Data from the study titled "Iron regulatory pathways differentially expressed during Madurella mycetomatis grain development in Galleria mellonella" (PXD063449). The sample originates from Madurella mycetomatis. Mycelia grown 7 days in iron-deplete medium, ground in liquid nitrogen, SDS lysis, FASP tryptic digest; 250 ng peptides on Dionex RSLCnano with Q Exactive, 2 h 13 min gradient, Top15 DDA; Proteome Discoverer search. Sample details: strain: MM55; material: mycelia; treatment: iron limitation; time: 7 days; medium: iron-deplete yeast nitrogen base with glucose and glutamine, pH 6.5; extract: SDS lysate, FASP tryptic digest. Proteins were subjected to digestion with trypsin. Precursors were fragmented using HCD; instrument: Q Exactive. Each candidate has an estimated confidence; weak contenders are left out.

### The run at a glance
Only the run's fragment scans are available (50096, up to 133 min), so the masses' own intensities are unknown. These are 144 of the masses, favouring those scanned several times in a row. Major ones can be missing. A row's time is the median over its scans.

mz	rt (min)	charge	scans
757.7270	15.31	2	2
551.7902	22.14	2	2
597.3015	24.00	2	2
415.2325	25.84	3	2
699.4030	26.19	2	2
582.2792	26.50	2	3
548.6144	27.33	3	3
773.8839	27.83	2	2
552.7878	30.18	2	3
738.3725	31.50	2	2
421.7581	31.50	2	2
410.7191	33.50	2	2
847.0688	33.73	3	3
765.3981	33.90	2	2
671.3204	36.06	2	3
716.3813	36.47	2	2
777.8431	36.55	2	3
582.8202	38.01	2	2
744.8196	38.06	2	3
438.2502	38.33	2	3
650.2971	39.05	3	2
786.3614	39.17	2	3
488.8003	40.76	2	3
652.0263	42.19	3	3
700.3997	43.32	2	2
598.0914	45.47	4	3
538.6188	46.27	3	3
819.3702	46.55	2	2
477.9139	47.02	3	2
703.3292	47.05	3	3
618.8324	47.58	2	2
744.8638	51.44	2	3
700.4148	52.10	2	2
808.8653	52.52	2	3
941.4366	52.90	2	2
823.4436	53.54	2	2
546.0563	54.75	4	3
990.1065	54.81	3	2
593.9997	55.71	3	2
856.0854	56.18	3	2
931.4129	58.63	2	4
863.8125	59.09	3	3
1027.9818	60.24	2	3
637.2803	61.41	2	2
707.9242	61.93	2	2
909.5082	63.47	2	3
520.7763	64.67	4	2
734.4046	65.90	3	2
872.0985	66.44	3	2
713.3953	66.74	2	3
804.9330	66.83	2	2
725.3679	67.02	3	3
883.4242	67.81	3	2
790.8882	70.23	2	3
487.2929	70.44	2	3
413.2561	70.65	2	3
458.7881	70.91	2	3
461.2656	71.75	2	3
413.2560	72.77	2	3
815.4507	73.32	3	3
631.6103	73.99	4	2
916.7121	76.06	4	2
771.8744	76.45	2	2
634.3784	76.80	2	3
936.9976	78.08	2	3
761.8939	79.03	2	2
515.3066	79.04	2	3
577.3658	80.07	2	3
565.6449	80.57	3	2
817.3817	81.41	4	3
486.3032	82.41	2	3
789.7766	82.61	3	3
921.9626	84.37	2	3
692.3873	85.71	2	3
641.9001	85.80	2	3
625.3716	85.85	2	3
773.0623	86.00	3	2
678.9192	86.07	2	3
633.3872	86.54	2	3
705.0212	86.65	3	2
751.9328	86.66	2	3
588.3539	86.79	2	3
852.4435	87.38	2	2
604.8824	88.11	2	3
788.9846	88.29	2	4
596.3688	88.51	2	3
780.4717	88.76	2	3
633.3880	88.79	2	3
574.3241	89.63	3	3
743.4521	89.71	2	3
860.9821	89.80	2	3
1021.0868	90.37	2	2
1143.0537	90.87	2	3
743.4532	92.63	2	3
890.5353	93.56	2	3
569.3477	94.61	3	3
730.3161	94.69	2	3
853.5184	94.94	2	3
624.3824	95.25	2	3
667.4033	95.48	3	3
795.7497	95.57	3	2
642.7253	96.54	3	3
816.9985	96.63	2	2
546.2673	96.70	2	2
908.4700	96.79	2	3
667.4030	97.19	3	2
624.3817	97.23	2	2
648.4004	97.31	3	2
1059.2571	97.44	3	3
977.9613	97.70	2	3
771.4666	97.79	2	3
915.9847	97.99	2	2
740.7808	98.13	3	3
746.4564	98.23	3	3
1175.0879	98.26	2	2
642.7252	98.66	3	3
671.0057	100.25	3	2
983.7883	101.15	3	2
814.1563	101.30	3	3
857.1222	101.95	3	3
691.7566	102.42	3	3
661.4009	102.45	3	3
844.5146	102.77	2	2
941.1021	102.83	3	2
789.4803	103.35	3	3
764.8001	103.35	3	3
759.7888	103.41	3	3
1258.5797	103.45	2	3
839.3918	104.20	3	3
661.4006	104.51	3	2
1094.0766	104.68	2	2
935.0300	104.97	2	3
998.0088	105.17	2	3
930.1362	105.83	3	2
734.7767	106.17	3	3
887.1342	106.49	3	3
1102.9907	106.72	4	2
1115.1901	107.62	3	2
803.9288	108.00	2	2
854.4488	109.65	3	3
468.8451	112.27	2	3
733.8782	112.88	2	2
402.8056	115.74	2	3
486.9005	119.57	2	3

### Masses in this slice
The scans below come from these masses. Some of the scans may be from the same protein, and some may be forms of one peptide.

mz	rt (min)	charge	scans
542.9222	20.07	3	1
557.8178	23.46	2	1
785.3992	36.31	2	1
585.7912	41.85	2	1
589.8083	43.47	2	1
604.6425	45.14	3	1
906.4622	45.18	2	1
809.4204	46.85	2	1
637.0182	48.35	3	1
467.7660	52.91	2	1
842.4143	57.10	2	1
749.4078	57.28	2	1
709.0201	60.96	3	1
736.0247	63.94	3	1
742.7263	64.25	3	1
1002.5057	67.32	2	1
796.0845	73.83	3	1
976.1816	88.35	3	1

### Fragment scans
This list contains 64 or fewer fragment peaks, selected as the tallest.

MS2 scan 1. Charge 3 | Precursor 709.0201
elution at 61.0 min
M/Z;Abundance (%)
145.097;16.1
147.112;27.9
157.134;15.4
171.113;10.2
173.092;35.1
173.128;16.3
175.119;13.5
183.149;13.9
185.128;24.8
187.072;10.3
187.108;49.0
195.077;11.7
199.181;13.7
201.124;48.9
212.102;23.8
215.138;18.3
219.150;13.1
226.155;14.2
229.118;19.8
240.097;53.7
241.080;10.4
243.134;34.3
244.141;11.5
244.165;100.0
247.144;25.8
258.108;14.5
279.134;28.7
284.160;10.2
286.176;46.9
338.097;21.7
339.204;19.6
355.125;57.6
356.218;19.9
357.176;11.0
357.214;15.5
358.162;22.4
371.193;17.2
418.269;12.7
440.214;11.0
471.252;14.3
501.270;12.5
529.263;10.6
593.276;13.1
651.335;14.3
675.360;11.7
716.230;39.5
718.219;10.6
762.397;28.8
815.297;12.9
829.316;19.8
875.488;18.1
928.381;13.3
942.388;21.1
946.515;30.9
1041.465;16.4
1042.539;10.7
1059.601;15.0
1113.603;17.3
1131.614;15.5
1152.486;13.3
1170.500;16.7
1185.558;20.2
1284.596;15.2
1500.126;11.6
Assignments: y1+ (147.112); y2-H2O+ (226.155); b2-H2O+ (240.097); b2-NH3+ (241.080); y2+ (244.165); b2+ (258.108); b3-H2O+ (355.125); int IEL (356.218); int QDI (357.176); int DIE (358.162); y10++ (593.276); y10+ (1185.558)
Suggested sequence: EQDIELLVHSDC[Carbamidomethyl]TDILPK
How sure: toss-up, 60%
Protein: GCS light chain (MMYC01_206353, A0A175W0R8), if the peptide is right

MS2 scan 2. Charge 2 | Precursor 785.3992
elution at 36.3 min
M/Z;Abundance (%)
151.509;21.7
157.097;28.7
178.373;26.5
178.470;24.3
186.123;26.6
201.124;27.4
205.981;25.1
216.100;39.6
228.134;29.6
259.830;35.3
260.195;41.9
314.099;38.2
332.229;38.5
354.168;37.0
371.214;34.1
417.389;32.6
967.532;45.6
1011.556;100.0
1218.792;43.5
Assignments: b2+ (157.097); y3+ (332.229); y9+ (1011.556)
Suggested sequence: GVDDTAAANFYLGKK
How sure: toss-up, 60%
Protein: 60S ribosomal protein L33-A (MMYC01_200564, A0A175WH47), if the peptide is right

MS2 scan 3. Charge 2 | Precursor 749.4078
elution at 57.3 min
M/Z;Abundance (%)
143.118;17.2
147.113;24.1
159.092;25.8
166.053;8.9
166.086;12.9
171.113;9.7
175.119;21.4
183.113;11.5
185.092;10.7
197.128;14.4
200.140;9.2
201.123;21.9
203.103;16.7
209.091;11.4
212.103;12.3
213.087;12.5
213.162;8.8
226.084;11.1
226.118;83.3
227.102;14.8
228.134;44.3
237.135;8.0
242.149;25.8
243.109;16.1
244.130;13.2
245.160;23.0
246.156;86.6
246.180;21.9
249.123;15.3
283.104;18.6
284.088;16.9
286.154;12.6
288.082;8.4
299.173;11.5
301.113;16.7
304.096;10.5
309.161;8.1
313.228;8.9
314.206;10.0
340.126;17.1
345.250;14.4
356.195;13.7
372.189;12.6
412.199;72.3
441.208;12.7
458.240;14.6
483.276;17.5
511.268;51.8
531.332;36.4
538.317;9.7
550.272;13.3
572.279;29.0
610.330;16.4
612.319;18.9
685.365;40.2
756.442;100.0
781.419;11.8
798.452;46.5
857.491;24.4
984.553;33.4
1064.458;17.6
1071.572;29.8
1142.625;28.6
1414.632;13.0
Assignments: y1+ (147.113); W immonium (159.092); a3+ (200.140); b3+ (228.134); y2+ (246.180); int GLQ (299.173); int QGD (301.113); y3+ (345.250); b4+ (356.195); int PQW (412.199); int PQWV (511.268); y4+ (531.332); y6+ (756.442); y7+ (857.491); y10+ (1142.625)
Suggested sequence: GGLQGDLTPQWVVK
How sure: near certain, 99%
Protein: GCS light chain (MMYC01_206353, A0A175W0R8)

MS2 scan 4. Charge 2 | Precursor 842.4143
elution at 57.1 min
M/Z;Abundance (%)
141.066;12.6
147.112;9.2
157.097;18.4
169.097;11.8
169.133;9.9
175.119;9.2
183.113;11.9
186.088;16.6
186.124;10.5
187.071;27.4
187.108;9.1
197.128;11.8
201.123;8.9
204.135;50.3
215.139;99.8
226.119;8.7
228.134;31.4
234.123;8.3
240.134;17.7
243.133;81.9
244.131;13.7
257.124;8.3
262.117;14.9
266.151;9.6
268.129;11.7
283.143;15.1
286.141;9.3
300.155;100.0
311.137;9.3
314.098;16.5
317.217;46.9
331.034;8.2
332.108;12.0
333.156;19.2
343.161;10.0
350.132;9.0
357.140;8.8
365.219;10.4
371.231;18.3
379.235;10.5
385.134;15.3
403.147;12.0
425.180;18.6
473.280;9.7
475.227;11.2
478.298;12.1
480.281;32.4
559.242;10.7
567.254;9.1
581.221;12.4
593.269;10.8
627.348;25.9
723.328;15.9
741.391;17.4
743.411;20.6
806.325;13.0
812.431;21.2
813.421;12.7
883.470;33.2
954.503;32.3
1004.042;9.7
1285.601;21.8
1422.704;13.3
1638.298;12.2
Assignments: y1+ (147.112); int GV (157.097); int AN (186.088); y2-H2O+ (186.124); int EG (187.071); y2-NH3+ (187.108); y2+ (204.135); a2+ (215.139); int TAA-H2O (226.119); int NF-CO (234.123); b2+ (243.133); int TAA (244.131); int AAN (257.124); int NF (262.117); int EGV-H2O (268.129); int FY-CO (283.143); int EGV (286.141); b3+ (300.155); int FY (311.137); int DDT-H2O (314.098); y3+ (317.217); int DDT (332.108); int ANF (333.156); int DDTA (403.147); int NFY (425.180); y4+ (480.281); y5+ (627.348); y6+ (741.391); y7+ (812.431); y8+ (883.470); y9+ (954.503); y12+ (1285.601)
Suggested sequence: IEGVDDTAAANFYLGK
How sure: near certain, 99%
Protein: 60S ribosomal protein L33-A (MMYC01_200564, A0A175WH47)

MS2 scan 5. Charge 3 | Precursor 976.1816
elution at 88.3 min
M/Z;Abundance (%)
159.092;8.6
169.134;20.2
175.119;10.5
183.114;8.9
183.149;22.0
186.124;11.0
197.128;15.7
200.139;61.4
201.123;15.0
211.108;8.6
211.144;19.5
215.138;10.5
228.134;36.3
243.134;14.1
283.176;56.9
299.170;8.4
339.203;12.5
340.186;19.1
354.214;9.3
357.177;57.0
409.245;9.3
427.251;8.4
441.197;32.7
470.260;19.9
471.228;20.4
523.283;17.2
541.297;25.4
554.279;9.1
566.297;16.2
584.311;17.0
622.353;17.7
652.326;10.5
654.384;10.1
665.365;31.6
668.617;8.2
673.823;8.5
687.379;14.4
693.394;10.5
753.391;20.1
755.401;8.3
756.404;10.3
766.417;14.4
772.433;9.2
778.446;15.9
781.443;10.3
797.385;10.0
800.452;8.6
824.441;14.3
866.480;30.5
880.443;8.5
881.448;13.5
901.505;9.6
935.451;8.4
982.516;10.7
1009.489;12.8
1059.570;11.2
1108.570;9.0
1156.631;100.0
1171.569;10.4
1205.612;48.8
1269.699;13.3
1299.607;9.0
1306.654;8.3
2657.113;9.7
Assignments: a2+ (200.139); b2-NH3+ (211.108); b2+ (228.134); int PGK (283.176); int PIE (340.186); int APGK (354.214); b3+ (357.177); y3+ (409.245); int PVED (441.197); b4+ (470.260); int PIEM (471.228); y4+ (523.283); b5+ (541.297); int PVEDI (554.279); int PIEML (584.311); int PGKPIE (622.353); y5+ (652.326); b6+ (654.384); y7+ (880.443); y8+ (1009.489); y9+ (1108.570); y10+ (1205.612)
Suggested sequence: NIEIAIMAPGKPIEMLPVEDIENYVK
How sure: very likely, 90%
Protein: Proteasome subunit alpha type (MMYC01_201185, A0A175WFZ3)

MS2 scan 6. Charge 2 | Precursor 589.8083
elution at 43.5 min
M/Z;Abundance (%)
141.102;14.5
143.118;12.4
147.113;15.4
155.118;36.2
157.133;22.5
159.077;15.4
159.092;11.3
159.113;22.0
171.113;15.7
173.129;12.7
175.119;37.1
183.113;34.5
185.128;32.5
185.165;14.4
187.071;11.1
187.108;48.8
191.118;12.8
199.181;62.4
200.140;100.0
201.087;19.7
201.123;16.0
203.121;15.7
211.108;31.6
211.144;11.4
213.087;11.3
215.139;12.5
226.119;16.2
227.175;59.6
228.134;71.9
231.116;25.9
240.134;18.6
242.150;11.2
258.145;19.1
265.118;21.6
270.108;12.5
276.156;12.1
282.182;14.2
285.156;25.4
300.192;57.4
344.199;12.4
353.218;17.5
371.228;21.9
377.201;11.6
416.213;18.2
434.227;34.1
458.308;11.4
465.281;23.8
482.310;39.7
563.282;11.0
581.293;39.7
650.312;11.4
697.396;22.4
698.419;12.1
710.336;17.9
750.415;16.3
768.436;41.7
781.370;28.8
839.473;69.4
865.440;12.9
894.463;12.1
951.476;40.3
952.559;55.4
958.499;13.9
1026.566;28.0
Assignments: y1+ (147.113); a2+ (200.140); b2-NH3+ (211.108); b2+ (228.134); int GLA (242.150); y2-H2O+ (258.145); y2+ (276.156); b3+ (285.156); y3+ (377.201); y4-H2O+ (416.213); y4+ (434.227); y5-H2O+ (563.282); y5+ (581.293); y6+ (710.336); y7+ (781.370); y8+ (894.463); y9+ (951.476)
Suggested sequence: NLGLAEFGTEK
How sure: near certain, 99%
Protein: GCS light chain (MMYC01_206353, A0A175W0R8)

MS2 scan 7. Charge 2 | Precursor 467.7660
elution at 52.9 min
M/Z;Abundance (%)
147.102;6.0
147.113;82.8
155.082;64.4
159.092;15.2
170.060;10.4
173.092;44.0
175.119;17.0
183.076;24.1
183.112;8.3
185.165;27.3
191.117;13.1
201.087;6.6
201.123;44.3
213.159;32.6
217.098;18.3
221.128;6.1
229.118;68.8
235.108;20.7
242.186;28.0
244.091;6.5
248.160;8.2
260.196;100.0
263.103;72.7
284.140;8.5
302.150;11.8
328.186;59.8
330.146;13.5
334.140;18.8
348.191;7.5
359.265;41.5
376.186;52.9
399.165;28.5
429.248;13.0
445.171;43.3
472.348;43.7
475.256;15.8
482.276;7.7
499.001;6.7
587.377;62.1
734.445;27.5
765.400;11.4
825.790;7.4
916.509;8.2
Assignments: y1+ (147.113); a2+ (173.092); b2-H2O+ (183.076); int LV-CO (185.165); b2+ (201.087); int DL-CO (201.123); int LV (213.159); int DL (229.118); int FD-CO (235.108); y2-H2O+ (242.186); y2+ (260.196); int FD (263.103); int DLV (328.186); b3-H2O+ (330.146); int AFD (334.140); y3+ (359.265); int FDL (376.186); b4-H2O+ (445.171); y4+ (472.348); int FDLV (475.256); y5+ (587.377); y6+ (734.445)
Suggested sequence: EAFDLVLK
How sure: near certain, 99%
Protein: GCS light chain (MMYC01_206353, A0A175W0R8)

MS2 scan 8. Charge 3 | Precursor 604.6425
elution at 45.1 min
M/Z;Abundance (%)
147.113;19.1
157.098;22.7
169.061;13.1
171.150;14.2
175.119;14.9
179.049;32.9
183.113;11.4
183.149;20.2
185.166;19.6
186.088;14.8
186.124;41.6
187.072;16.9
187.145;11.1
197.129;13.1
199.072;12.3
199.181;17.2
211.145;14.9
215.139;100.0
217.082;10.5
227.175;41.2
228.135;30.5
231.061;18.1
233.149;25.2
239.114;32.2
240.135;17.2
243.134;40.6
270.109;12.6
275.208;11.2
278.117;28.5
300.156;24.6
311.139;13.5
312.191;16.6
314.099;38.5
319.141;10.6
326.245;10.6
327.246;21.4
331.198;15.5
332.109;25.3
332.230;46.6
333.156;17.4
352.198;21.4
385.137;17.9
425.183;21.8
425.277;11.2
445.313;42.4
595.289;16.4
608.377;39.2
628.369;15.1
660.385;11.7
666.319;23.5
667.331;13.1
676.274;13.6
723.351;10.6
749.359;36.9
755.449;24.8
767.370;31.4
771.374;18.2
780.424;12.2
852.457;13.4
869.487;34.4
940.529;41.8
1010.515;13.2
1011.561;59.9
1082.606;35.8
Compared with scan 4, this peptide measures about 128.09 Da heavier. The peaks in common include that scan's b2+, b3+ and y1+. Shifted by that mass: that scan's y2+ to 332.230 (y3+ here), y3+ to 445.313 (y4+ here), y4+ to 608.377 (y5+ here), y5+ to 755.449 (y6+ here), y6+ to 869.487 (y7+ here).
Assignments: y1+ (147.113); a2+ (215.139); b2+ (243.134); y2+ (275.208); b3+ (300.156); int DDT-H2O (314.099); int DDT (332.109); y3+ (332.230); int ANF (333.156); int NFY (425.183); y4+ (445.313); y5+ (608.377); y6+ (755.449); y7-NH3+ (852.457); y7+ (869.487); y8+ (940.529); y9+ (1011.561); y10+ (1082.606)
Suggested sequence: IEGVDDTAAANFYLGKK
How sure: near certain, 99%
Protein: 60S ribosomal protein L33-A (MMYC01_200564, A0A175WH47)

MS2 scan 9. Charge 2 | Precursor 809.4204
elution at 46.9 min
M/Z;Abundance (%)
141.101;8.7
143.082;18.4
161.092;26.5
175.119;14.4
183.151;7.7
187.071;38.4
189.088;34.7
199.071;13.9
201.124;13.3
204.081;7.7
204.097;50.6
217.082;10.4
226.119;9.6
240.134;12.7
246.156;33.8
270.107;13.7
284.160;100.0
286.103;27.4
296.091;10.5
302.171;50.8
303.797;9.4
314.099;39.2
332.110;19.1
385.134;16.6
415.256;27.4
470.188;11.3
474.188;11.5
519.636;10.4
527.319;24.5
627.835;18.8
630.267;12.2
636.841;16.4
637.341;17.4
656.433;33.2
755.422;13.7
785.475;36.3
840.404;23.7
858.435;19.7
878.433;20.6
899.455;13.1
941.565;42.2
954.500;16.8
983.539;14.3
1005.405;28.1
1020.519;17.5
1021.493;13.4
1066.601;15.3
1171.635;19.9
Assignments: int AA (143.082); a2+ (161.092); y2-NH3+ (187.071); b2+ (189.088); int DT-H2O (199.071); int SL (201.124); y2+ (204.097); int DT (217.082); b3-H2O+ (284.160); b3+ (302.171); int DDT-H2O (314.099); int DDT (332.110); b4+ (415.256); b12-H2O++ (627.835); b12++ (636.841); b12++ isotope (637.341); b6+ (656.433); b7+ (785.475); b9+ (941.565)
Suggested sequence: TSLIKIEGVDDTAAAN
How sure: near certain, 99%
Protein: 60S ribosomal protein L33-A (MMYC01_200564, A0A175WH47)

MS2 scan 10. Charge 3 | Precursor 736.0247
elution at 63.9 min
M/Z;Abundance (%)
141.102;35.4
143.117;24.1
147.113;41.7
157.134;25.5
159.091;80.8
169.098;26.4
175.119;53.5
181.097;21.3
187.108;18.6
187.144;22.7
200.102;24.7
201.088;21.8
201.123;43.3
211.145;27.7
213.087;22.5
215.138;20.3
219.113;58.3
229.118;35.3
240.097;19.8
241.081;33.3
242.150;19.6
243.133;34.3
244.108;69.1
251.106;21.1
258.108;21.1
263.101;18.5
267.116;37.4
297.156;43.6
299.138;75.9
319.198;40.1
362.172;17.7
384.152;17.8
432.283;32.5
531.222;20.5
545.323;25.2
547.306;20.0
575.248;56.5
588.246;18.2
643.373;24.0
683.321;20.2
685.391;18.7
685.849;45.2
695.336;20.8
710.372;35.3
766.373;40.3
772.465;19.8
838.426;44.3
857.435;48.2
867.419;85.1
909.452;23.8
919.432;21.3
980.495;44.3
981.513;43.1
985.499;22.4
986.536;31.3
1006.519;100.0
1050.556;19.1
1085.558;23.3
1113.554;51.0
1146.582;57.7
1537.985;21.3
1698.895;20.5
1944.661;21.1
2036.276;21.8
Assignments: y1+ (147.113); W immonium (159.091); int AAG (200.102); a2+ (201.123); b2+ (229.118); int AGL (242.150); int PAQ (297.156); y3+ (319.198); y4+ (432.283); y5+ (547.306); int PAQYD (575.248); b7-H2O+ (683.321); y6+ (710.372); y7+ (838.426); y8+ (909.452); y18-H2O++ (980.495); y9+ (1006.519)
Suggested sequence: IDWSAAGLQEEPAQYDITAK
How sure: very likely, 90%
Protein: GCS light chain (MMYC01_206353, A0A175W0R8)
Probable second peptide in the scan: LTDREIEQQLLTAEYEVR, 3+, precursor 736.05. Ions: y1+ (175.119); b2+ (215.138); y5+ (695.336); y6+ (766.373); b7+ (857.435); y7+ (867.419); b8+ (985.499); b9+ (1113.554)

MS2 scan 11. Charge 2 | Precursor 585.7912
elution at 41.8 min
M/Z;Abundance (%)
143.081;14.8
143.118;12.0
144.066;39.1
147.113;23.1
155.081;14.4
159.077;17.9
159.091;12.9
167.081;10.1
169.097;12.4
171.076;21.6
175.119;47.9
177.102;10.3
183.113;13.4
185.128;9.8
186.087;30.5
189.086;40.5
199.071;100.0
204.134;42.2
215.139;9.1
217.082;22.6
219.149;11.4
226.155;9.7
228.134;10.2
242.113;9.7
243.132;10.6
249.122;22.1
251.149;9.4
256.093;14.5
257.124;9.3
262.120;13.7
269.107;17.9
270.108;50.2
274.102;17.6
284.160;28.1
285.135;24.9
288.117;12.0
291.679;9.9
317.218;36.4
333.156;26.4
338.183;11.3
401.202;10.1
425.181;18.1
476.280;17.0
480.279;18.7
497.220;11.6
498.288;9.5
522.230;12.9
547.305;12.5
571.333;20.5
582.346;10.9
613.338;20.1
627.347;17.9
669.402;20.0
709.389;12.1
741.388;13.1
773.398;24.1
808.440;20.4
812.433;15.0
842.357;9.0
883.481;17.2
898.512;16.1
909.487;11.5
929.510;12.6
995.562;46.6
Relative to scan 4, this peptide measures about 513.25 Da lighter. Recurring here: scan 4's y1+, y2+, y3+, y4+, y5+, y6+, y7+ and y8+.
Assignments: y1+ (147.113); a2+ (189.086); b2-H2O+ (199.071); y2+ (204.134); b2+ (217.082); int AAN (257.124); b3-H2O+ (270.108); b3+ (288.117); y3+ (317.218); int ANF (333.156); int NFY (425.181); y4+ (480.279); y5+ (627.347); y6+ (741.388); y7+ (812.433); y8+ (883.481)
Suggested sequence: DTAAANFYLGK
How sure: near certain, 99%
Protein: 60S ribosomal protein L33-A (MMYC01_200564, A0A175WH47)

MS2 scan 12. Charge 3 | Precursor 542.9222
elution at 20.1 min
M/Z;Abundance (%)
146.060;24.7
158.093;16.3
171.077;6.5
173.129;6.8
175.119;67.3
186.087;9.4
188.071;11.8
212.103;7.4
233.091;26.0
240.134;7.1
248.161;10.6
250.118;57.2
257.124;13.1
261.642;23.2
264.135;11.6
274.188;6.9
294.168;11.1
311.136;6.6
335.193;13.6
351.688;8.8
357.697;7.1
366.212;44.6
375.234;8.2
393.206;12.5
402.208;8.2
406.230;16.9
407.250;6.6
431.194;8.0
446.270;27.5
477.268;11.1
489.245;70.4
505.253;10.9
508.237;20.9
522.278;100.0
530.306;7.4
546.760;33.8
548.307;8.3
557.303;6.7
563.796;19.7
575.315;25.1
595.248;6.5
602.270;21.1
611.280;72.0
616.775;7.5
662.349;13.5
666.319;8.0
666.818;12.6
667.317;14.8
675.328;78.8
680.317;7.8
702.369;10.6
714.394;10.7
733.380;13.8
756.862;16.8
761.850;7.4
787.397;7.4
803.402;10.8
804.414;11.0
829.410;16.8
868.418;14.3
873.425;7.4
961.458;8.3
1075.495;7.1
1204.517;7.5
Assignments: y1-NH3+ (158.093); y1+ (175.119); a2+ (250.118); y2+ (274.188); y6-NH3++ (357.697); y6++ (366.212); y3+ (375.234); y4+ (446.270); y8++ (489.245); y9++ (546.760); y5-H2O+ (557.303); y5+ (575.315); y10-H2O++ (602.270); y10++ (611.280); y11-H2O++ (666.319); y11-NH3++ (666.818); y11-NH3++ isotope (667.317); y11++ (675.328); y6-NH3+ (714.394); y12++ (756.862); y7-NH3+ (829.410); y10-NH3+ (1204.517)
Suggested sequence: NYKEDMDREATVR
How sure: near certain, 99%
Protein: Proteasome subunit alpha type (MMYC01_201185, A0A175WFZ3)

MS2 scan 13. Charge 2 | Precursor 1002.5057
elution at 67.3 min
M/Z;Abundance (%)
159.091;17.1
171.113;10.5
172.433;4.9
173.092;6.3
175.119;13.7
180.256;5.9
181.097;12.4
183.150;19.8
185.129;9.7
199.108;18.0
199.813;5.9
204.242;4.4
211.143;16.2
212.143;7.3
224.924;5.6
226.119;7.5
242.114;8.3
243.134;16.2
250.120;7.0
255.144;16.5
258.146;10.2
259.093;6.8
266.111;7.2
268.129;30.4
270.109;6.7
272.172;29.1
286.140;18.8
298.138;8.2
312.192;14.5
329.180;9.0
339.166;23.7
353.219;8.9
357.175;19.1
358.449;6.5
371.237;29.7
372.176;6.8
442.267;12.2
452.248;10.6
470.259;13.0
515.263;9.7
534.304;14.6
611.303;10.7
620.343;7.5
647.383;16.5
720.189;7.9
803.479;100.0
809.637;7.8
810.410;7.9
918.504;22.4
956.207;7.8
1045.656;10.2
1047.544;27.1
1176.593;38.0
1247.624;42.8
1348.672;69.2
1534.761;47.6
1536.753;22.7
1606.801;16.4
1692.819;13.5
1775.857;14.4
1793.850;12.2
Assignments: W immonium (159.091); int PT-CO (171.113); int TA (173.092); y1+ (175.119); int PT-H2O (181.097); a2+ (183.150); int PT (199.108); b2+ (211.143); y2-NH3+ (255.144); int EE (259.093); int PTS-H2O (268.129); y2+ (272.172); int PTS (286.140); b3+ (312.192); int PTSA (357.175); y3+ (371.237); a5+ (442.267); b5-H2O+ (452.248); b5+ (470.259); y9-H2O++ (515.263); y4+ (534.304); y5+ (647.383); y7+ (803.479); b8-H2O+ (810.410); y8+ (918.504); y9+ (1047.544); y10+ (1176.593); y11+ (1247.624); y12+ (1348.672); y13+ (1534.761); y15+ (1692.819); y16-H2O+ (1775.857); y16+ (1793.850)
Suggested sequence: LPTSAWTAEEDGVLYVPR
How sure: near certain, 99%
Protein: GCS light chain (MMYC01_206353, A0A175W0R8)

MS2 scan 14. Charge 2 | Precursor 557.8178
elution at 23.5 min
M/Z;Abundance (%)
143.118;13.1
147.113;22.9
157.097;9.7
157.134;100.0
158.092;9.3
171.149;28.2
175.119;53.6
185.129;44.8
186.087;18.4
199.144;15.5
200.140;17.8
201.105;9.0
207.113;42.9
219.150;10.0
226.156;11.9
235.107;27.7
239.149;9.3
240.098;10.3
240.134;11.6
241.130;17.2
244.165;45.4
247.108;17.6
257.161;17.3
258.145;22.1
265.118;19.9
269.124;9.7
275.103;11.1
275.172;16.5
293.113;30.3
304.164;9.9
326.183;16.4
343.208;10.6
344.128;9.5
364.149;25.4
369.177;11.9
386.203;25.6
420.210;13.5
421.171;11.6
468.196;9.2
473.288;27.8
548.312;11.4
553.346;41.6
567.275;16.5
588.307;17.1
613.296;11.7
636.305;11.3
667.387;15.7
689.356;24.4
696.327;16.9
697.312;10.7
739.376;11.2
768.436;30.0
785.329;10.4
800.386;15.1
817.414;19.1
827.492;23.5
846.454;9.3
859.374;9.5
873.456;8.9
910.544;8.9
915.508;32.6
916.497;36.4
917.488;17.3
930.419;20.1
Assignments: y1-NH3+ (158.092); y1+ (175.119); b2+ (200.140); y3-NH3+ (326.183); y3+ (343.208); y5+ (553.346); y6+ (667.387); y7+ (768.436); y8+ (915.508)
Suggested sequence: AKFTNPLPAR
How sure: likely, 80%
Protein: 60S ribosomal protein L33-A (MMYC01_200564, A0A175WH47), if the peptide is right

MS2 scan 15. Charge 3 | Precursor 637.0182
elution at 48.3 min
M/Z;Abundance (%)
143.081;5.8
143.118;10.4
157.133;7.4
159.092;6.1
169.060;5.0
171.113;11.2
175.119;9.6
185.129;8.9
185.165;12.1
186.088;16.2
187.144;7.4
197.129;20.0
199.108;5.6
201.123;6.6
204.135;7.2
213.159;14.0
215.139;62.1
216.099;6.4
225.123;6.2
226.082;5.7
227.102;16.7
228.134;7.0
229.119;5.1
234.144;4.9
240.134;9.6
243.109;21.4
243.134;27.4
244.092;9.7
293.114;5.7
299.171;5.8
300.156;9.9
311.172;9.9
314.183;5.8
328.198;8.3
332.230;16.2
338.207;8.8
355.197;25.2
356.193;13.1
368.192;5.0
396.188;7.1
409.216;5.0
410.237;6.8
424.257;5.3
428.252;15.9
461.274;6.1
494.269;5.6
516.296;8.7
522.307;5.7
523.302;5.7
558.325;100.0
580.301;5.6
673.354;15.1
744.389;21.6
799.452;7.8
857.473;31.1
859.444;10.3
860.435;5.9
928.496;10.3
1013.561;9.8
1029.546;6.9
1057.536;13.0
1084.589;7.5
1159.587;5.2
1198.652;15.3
Assignments: int LG-CO (143.118); int LA-CO (157.133); int LG (171.113); int LA (185.129); int VL-CO (185.165); int GQ (186.088); int PE-CO (199.108); y2+ (204.135); int VL (213.159); a2+ (215.139); b2-H2O+ (225.123); int PE (227.102); int GLG (228.134); int GQG (243.109); b2+ (243.134); int LGQ (299.171); int LAD (300.156); y3+ (332.230); b3-H2O+ (338.207); int PEK (355.197); int LGQG (356.193); y4+ (461.274); y5+ (558.325); y6+ (673.354); y7+ (744.389); y8+ (857.473); y10+ (1013.561); y13+ (1198.652)
Suggested sequence: ELLGQGLGGAGVLADPEKGK
How sure: near certain, 99%
Protein: GCS light chain (MMYC01_206353, A0A175W0R8)

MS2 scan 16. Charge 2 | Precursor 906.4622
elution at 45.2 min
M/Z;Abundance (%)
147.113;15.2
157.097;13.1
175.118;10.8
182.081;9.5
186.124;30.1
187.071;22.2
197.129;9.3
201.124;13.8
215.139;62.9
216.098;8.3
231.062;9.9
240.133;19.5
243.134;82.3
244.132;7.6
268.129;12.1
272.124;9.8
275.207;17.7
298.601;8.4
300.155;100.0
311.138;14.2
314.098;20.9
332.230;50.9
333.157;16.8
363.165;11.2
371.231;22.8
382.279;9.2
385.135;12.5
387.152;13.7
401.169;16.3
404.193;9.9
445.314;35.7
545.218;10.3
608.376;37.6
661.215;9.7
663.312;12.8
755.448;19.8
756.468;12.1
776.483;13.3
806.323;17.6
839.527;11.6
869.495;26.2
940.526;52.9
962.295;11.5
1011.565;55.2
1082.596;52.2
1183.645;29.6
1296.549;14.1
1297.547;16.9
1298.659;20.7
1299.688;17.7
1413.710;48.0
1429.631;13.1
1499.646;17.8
Same neutral mass as scan 8, in a different charge state and at about the same time. Shared peaks include scan 8's y3+, y4+, y5+, y6+, y7+, y8+, y9+ and y10+.
Assignments: y1+ (147.113); int GV (157.097); int GK (186.124); int EG (187.071); a2+ (215.139); int DD (231.062); b2+ (243.134); int GVD (272.124); y2+ (275.207); b3+ (300.155); int FY (311.138); y3+ (332.230); int ANF (333.157); int GVDD (387.152); int EGVD (401.169); int AANF (404.193); y4+ (445.314); y5+ (608.376); y6+ (755.448); y7+ (869.495); y8+ (940.526); y9+ (1011.565); y10+ (1082.596); y11+ (1183.645); y12+ (1298.659); y13+ (1413.710)
Suggested sequence: IEGVDDTAAANFYLGKK
How sure: near certain, 99%
Protein: 60S ribosomal protein L33-A (MMYC01_200564, A0A175WH47)

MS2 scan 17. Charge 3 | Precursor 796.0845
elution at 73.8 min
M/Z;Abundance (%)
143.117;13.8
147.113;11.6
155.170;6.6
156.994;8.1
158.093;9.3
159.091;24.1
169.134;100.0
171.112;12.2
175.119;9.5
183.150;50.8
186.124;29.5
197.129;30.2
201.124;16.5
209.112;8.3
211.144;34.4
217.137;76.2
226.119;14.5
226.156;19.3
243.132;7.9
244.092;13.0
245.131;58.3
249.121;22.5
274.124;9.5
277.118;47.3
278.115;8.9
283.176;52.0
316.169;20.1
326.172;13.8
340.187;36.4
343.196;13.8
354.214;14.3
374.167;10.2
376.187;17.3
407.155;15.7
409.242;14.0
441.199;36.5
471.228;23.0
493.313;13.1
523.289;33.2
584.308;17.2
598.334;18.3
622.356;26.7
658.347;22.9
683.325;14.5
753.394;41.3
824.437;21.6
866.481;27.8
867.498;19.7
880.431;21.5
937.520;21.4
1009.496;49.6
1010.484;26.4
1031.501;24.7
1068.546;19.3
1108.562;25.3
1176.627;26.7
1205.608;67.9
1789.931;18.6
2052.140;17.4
Against scan 5, the neutral mass is about 540.29 Da lighter. Recurring here: scan 5's y3+, y4+, y7+, y8+, y9+ and y10+.
Assignments: y1+ (147.113); a2+ (217.137); int APG (226.119); b2+ (245.131); int PGK (283.176); b3+ (316.169); int PVE (326.172); int PIE (340.187); int APGK (354.214); int ENY (407.155); y3+ (409.242); int PVED (441.199); int PIEM (471.228); int PGKPI (493.313); y4+ (523.289); int PIEML (584.308); b6+ (598.334); int PGKPIE (622.356); int PVEDIE (683.325); y7+ (880.431); b9+ (937.520); y8+ (1009.496); b10+ (1068.546); y9+ (1108.562); y10+ (1205.608)
Suggested sequence: IMAPGKPIEMLPVEDIENYVK
How sure: near certain, 99%
Protein: Proteasome subunit alpha type (MMYC01_201185, A0A175WFZ3)

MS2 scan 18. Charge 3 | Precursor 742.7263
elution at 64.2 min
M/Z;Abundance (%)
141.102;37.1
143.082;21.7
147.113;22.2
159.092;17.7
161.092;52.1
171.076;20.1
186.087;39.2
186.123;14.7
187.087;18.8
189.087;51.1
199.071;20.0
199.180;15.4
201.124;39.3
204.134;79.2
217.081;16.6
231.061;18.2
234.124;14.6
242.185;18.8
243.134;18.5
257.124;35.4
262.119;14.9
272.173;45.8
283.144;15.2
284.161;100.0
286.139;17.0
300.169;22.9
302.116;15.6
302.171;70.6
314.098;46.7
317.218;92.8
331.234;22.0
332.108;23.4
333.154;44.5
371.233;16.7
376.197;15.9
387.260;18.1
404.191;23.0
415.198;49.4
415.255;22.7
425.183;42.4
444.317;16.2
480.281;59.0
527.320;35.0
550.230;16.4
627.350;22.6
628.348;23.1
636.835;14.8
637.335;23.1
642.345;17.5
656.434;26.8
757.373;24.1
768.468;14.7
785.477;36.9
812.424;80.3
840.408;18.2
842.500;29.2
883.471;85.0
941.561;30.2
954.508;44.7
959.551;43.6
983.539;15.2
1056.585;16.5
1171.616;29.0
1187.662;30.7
Relative to scan 4, the neutral mass is about 542.34 Da heavier. The peaks in common include scan 4's y1+, y2+, y3+, y4+, y5+, y7+, y8+ and y9+. Moved by the same mass: that scan's b2+ to 785.477 (b7+ here), b3+ to 842.500 (b8+ here).
Assignments: int AA (143.082); y1+ (147.113); a2+ (161.092); b2-H2O+ (171.076); int AN (186.087); y2-H2O+ (186.123); b2+ (189.087); int DT-H2O (199.071); int SL (201.124); y2+ (204.134); int DT (217.081); int DD (231.061); int NF-CO (234.124); int IK (242.185); int IE (243.134); int AAN (257.124); int NF (262.119); b3-H2O+ (284.161); int EGV (286.139); b3+ (302.171); int DDT-H2O (314.098); y3+ (317.218); int DDT (332.108); int ANF (333.154); a4+ (387.260); int AANF (404.191); b4+ (415.255); int NFY (425.183); y4+ (480.281); y5+ (627.350); b12++ (636.835); b12++ isotope (637.335); b6+ (656.434); b7+ (785.477); y7+ (812.424); b8+ (842.500); y8+ (883.471); b9+ (941.561); y9+ (954.508); b10+ (1056.585); b11+ (1171.616)
Suggested sequence: TSLIKIEGVDDTAAANFYLGK
How sure: near certain, 99%
Protein: 60S ribosomal protein L33-A (MMYC01_200564, A0A175WH47)

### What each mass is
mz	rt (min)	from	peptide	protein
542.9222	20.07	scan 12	NYKEDMDREATVR	Proteasome subunit alpha type (A0A175WFZ3)
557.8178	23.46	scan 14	AKFTNPLPAR (uncertain)	60S ribosomal protein L33-A (A0A175WH47), if the peptide is right
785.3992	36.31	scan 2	GVDDTAAANFYLGKK (uncertain)	60S ribosomal protein L33-A (A0A175WH47), if the peptide is right
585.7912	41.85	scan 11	DTAAANFYLGK	60S ribosomal protein L33-A (A0A175WH47)
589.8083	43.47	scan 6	NLGLAEFGTEK	GCS light chain (A0A175W0R8)
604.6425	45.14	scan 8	IEGVDDTAAANFYLGKK	60S ribosomal protein L33-A (A0A175WH47)
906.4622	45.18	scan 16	IEGVDDTAAANFYLGKK	60S ribosomal protein L33-A (A0A175WH47)
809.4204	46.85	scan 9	TSLIKIEGVDDTAAAN	60S ribosomal protein L33-A (A0A175WH47)
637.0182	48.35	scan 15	ELLGQGLGGAGVLADPEKGK	GCS light chain (A0A175W0R8)
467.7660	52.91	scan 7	EAFDLVLK	GCS light chain (A0A175W0R8)
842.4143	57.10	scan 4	IEGVDDTAAANFYLGK	60S ribosomal protein L33-A (A0A175WH47)
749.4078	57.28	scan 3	GGLQGDLTPQWVVK	GCS light chain (A0A175W0R8)
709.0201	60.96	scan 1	EQDIELLVHSDC[Carbamidomethyl]TDILPK (uncertain)	GCS light chain (A0A175W0R8), if the peptide is right
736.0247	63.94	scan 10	IDWSAAGLQEEPAQYDITAK	GCS light chain (A0A175W0R8)
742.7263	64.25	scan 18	TSLIKIEGVDDTAAANFYLGK	60S ribosomal protein L33-A (A0A175WH47)
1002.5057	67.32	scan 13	LPTSAWTAEEDGVLYVPR	GCS light chain (A0A175W0R8)
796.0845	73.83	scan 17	IMAPGKPIEMLPVEDIENYVK	Proteasome subunit alpha type (A0A175WFZ3)
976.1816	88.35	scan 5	NIEIAIMAPGKPIEMLPVEDIENYVK	Proteasome subunit alpha type (A0A175WFZ3)

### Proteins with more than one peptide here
- Scans 3, 6, 7, 10, 13 and 15: 6 peptides of GCS light chain (MMYC01_206353, A0A175W0R8). These scans cover residues 78-115, 133-140, 198-208 and 265-298 of its 322 residues. Scan 1 may belong here too.
- Scans 4, 8, 9, 11, 16 and 18: 5 peptides of 60S ribosomal protein L33-A (MMYC01_200564, A0A175WH47). These scans cover residues 29-50 of its 109 residues. Scans 2 and 14 may belong here too.
- Scans 5, 12 and 17: 3 peptides of Proteasome subunit alpha type (MMYC01_201185, A0A175WFZ3). These scans cover residues 179-191 and 207-232 of its 269 residues.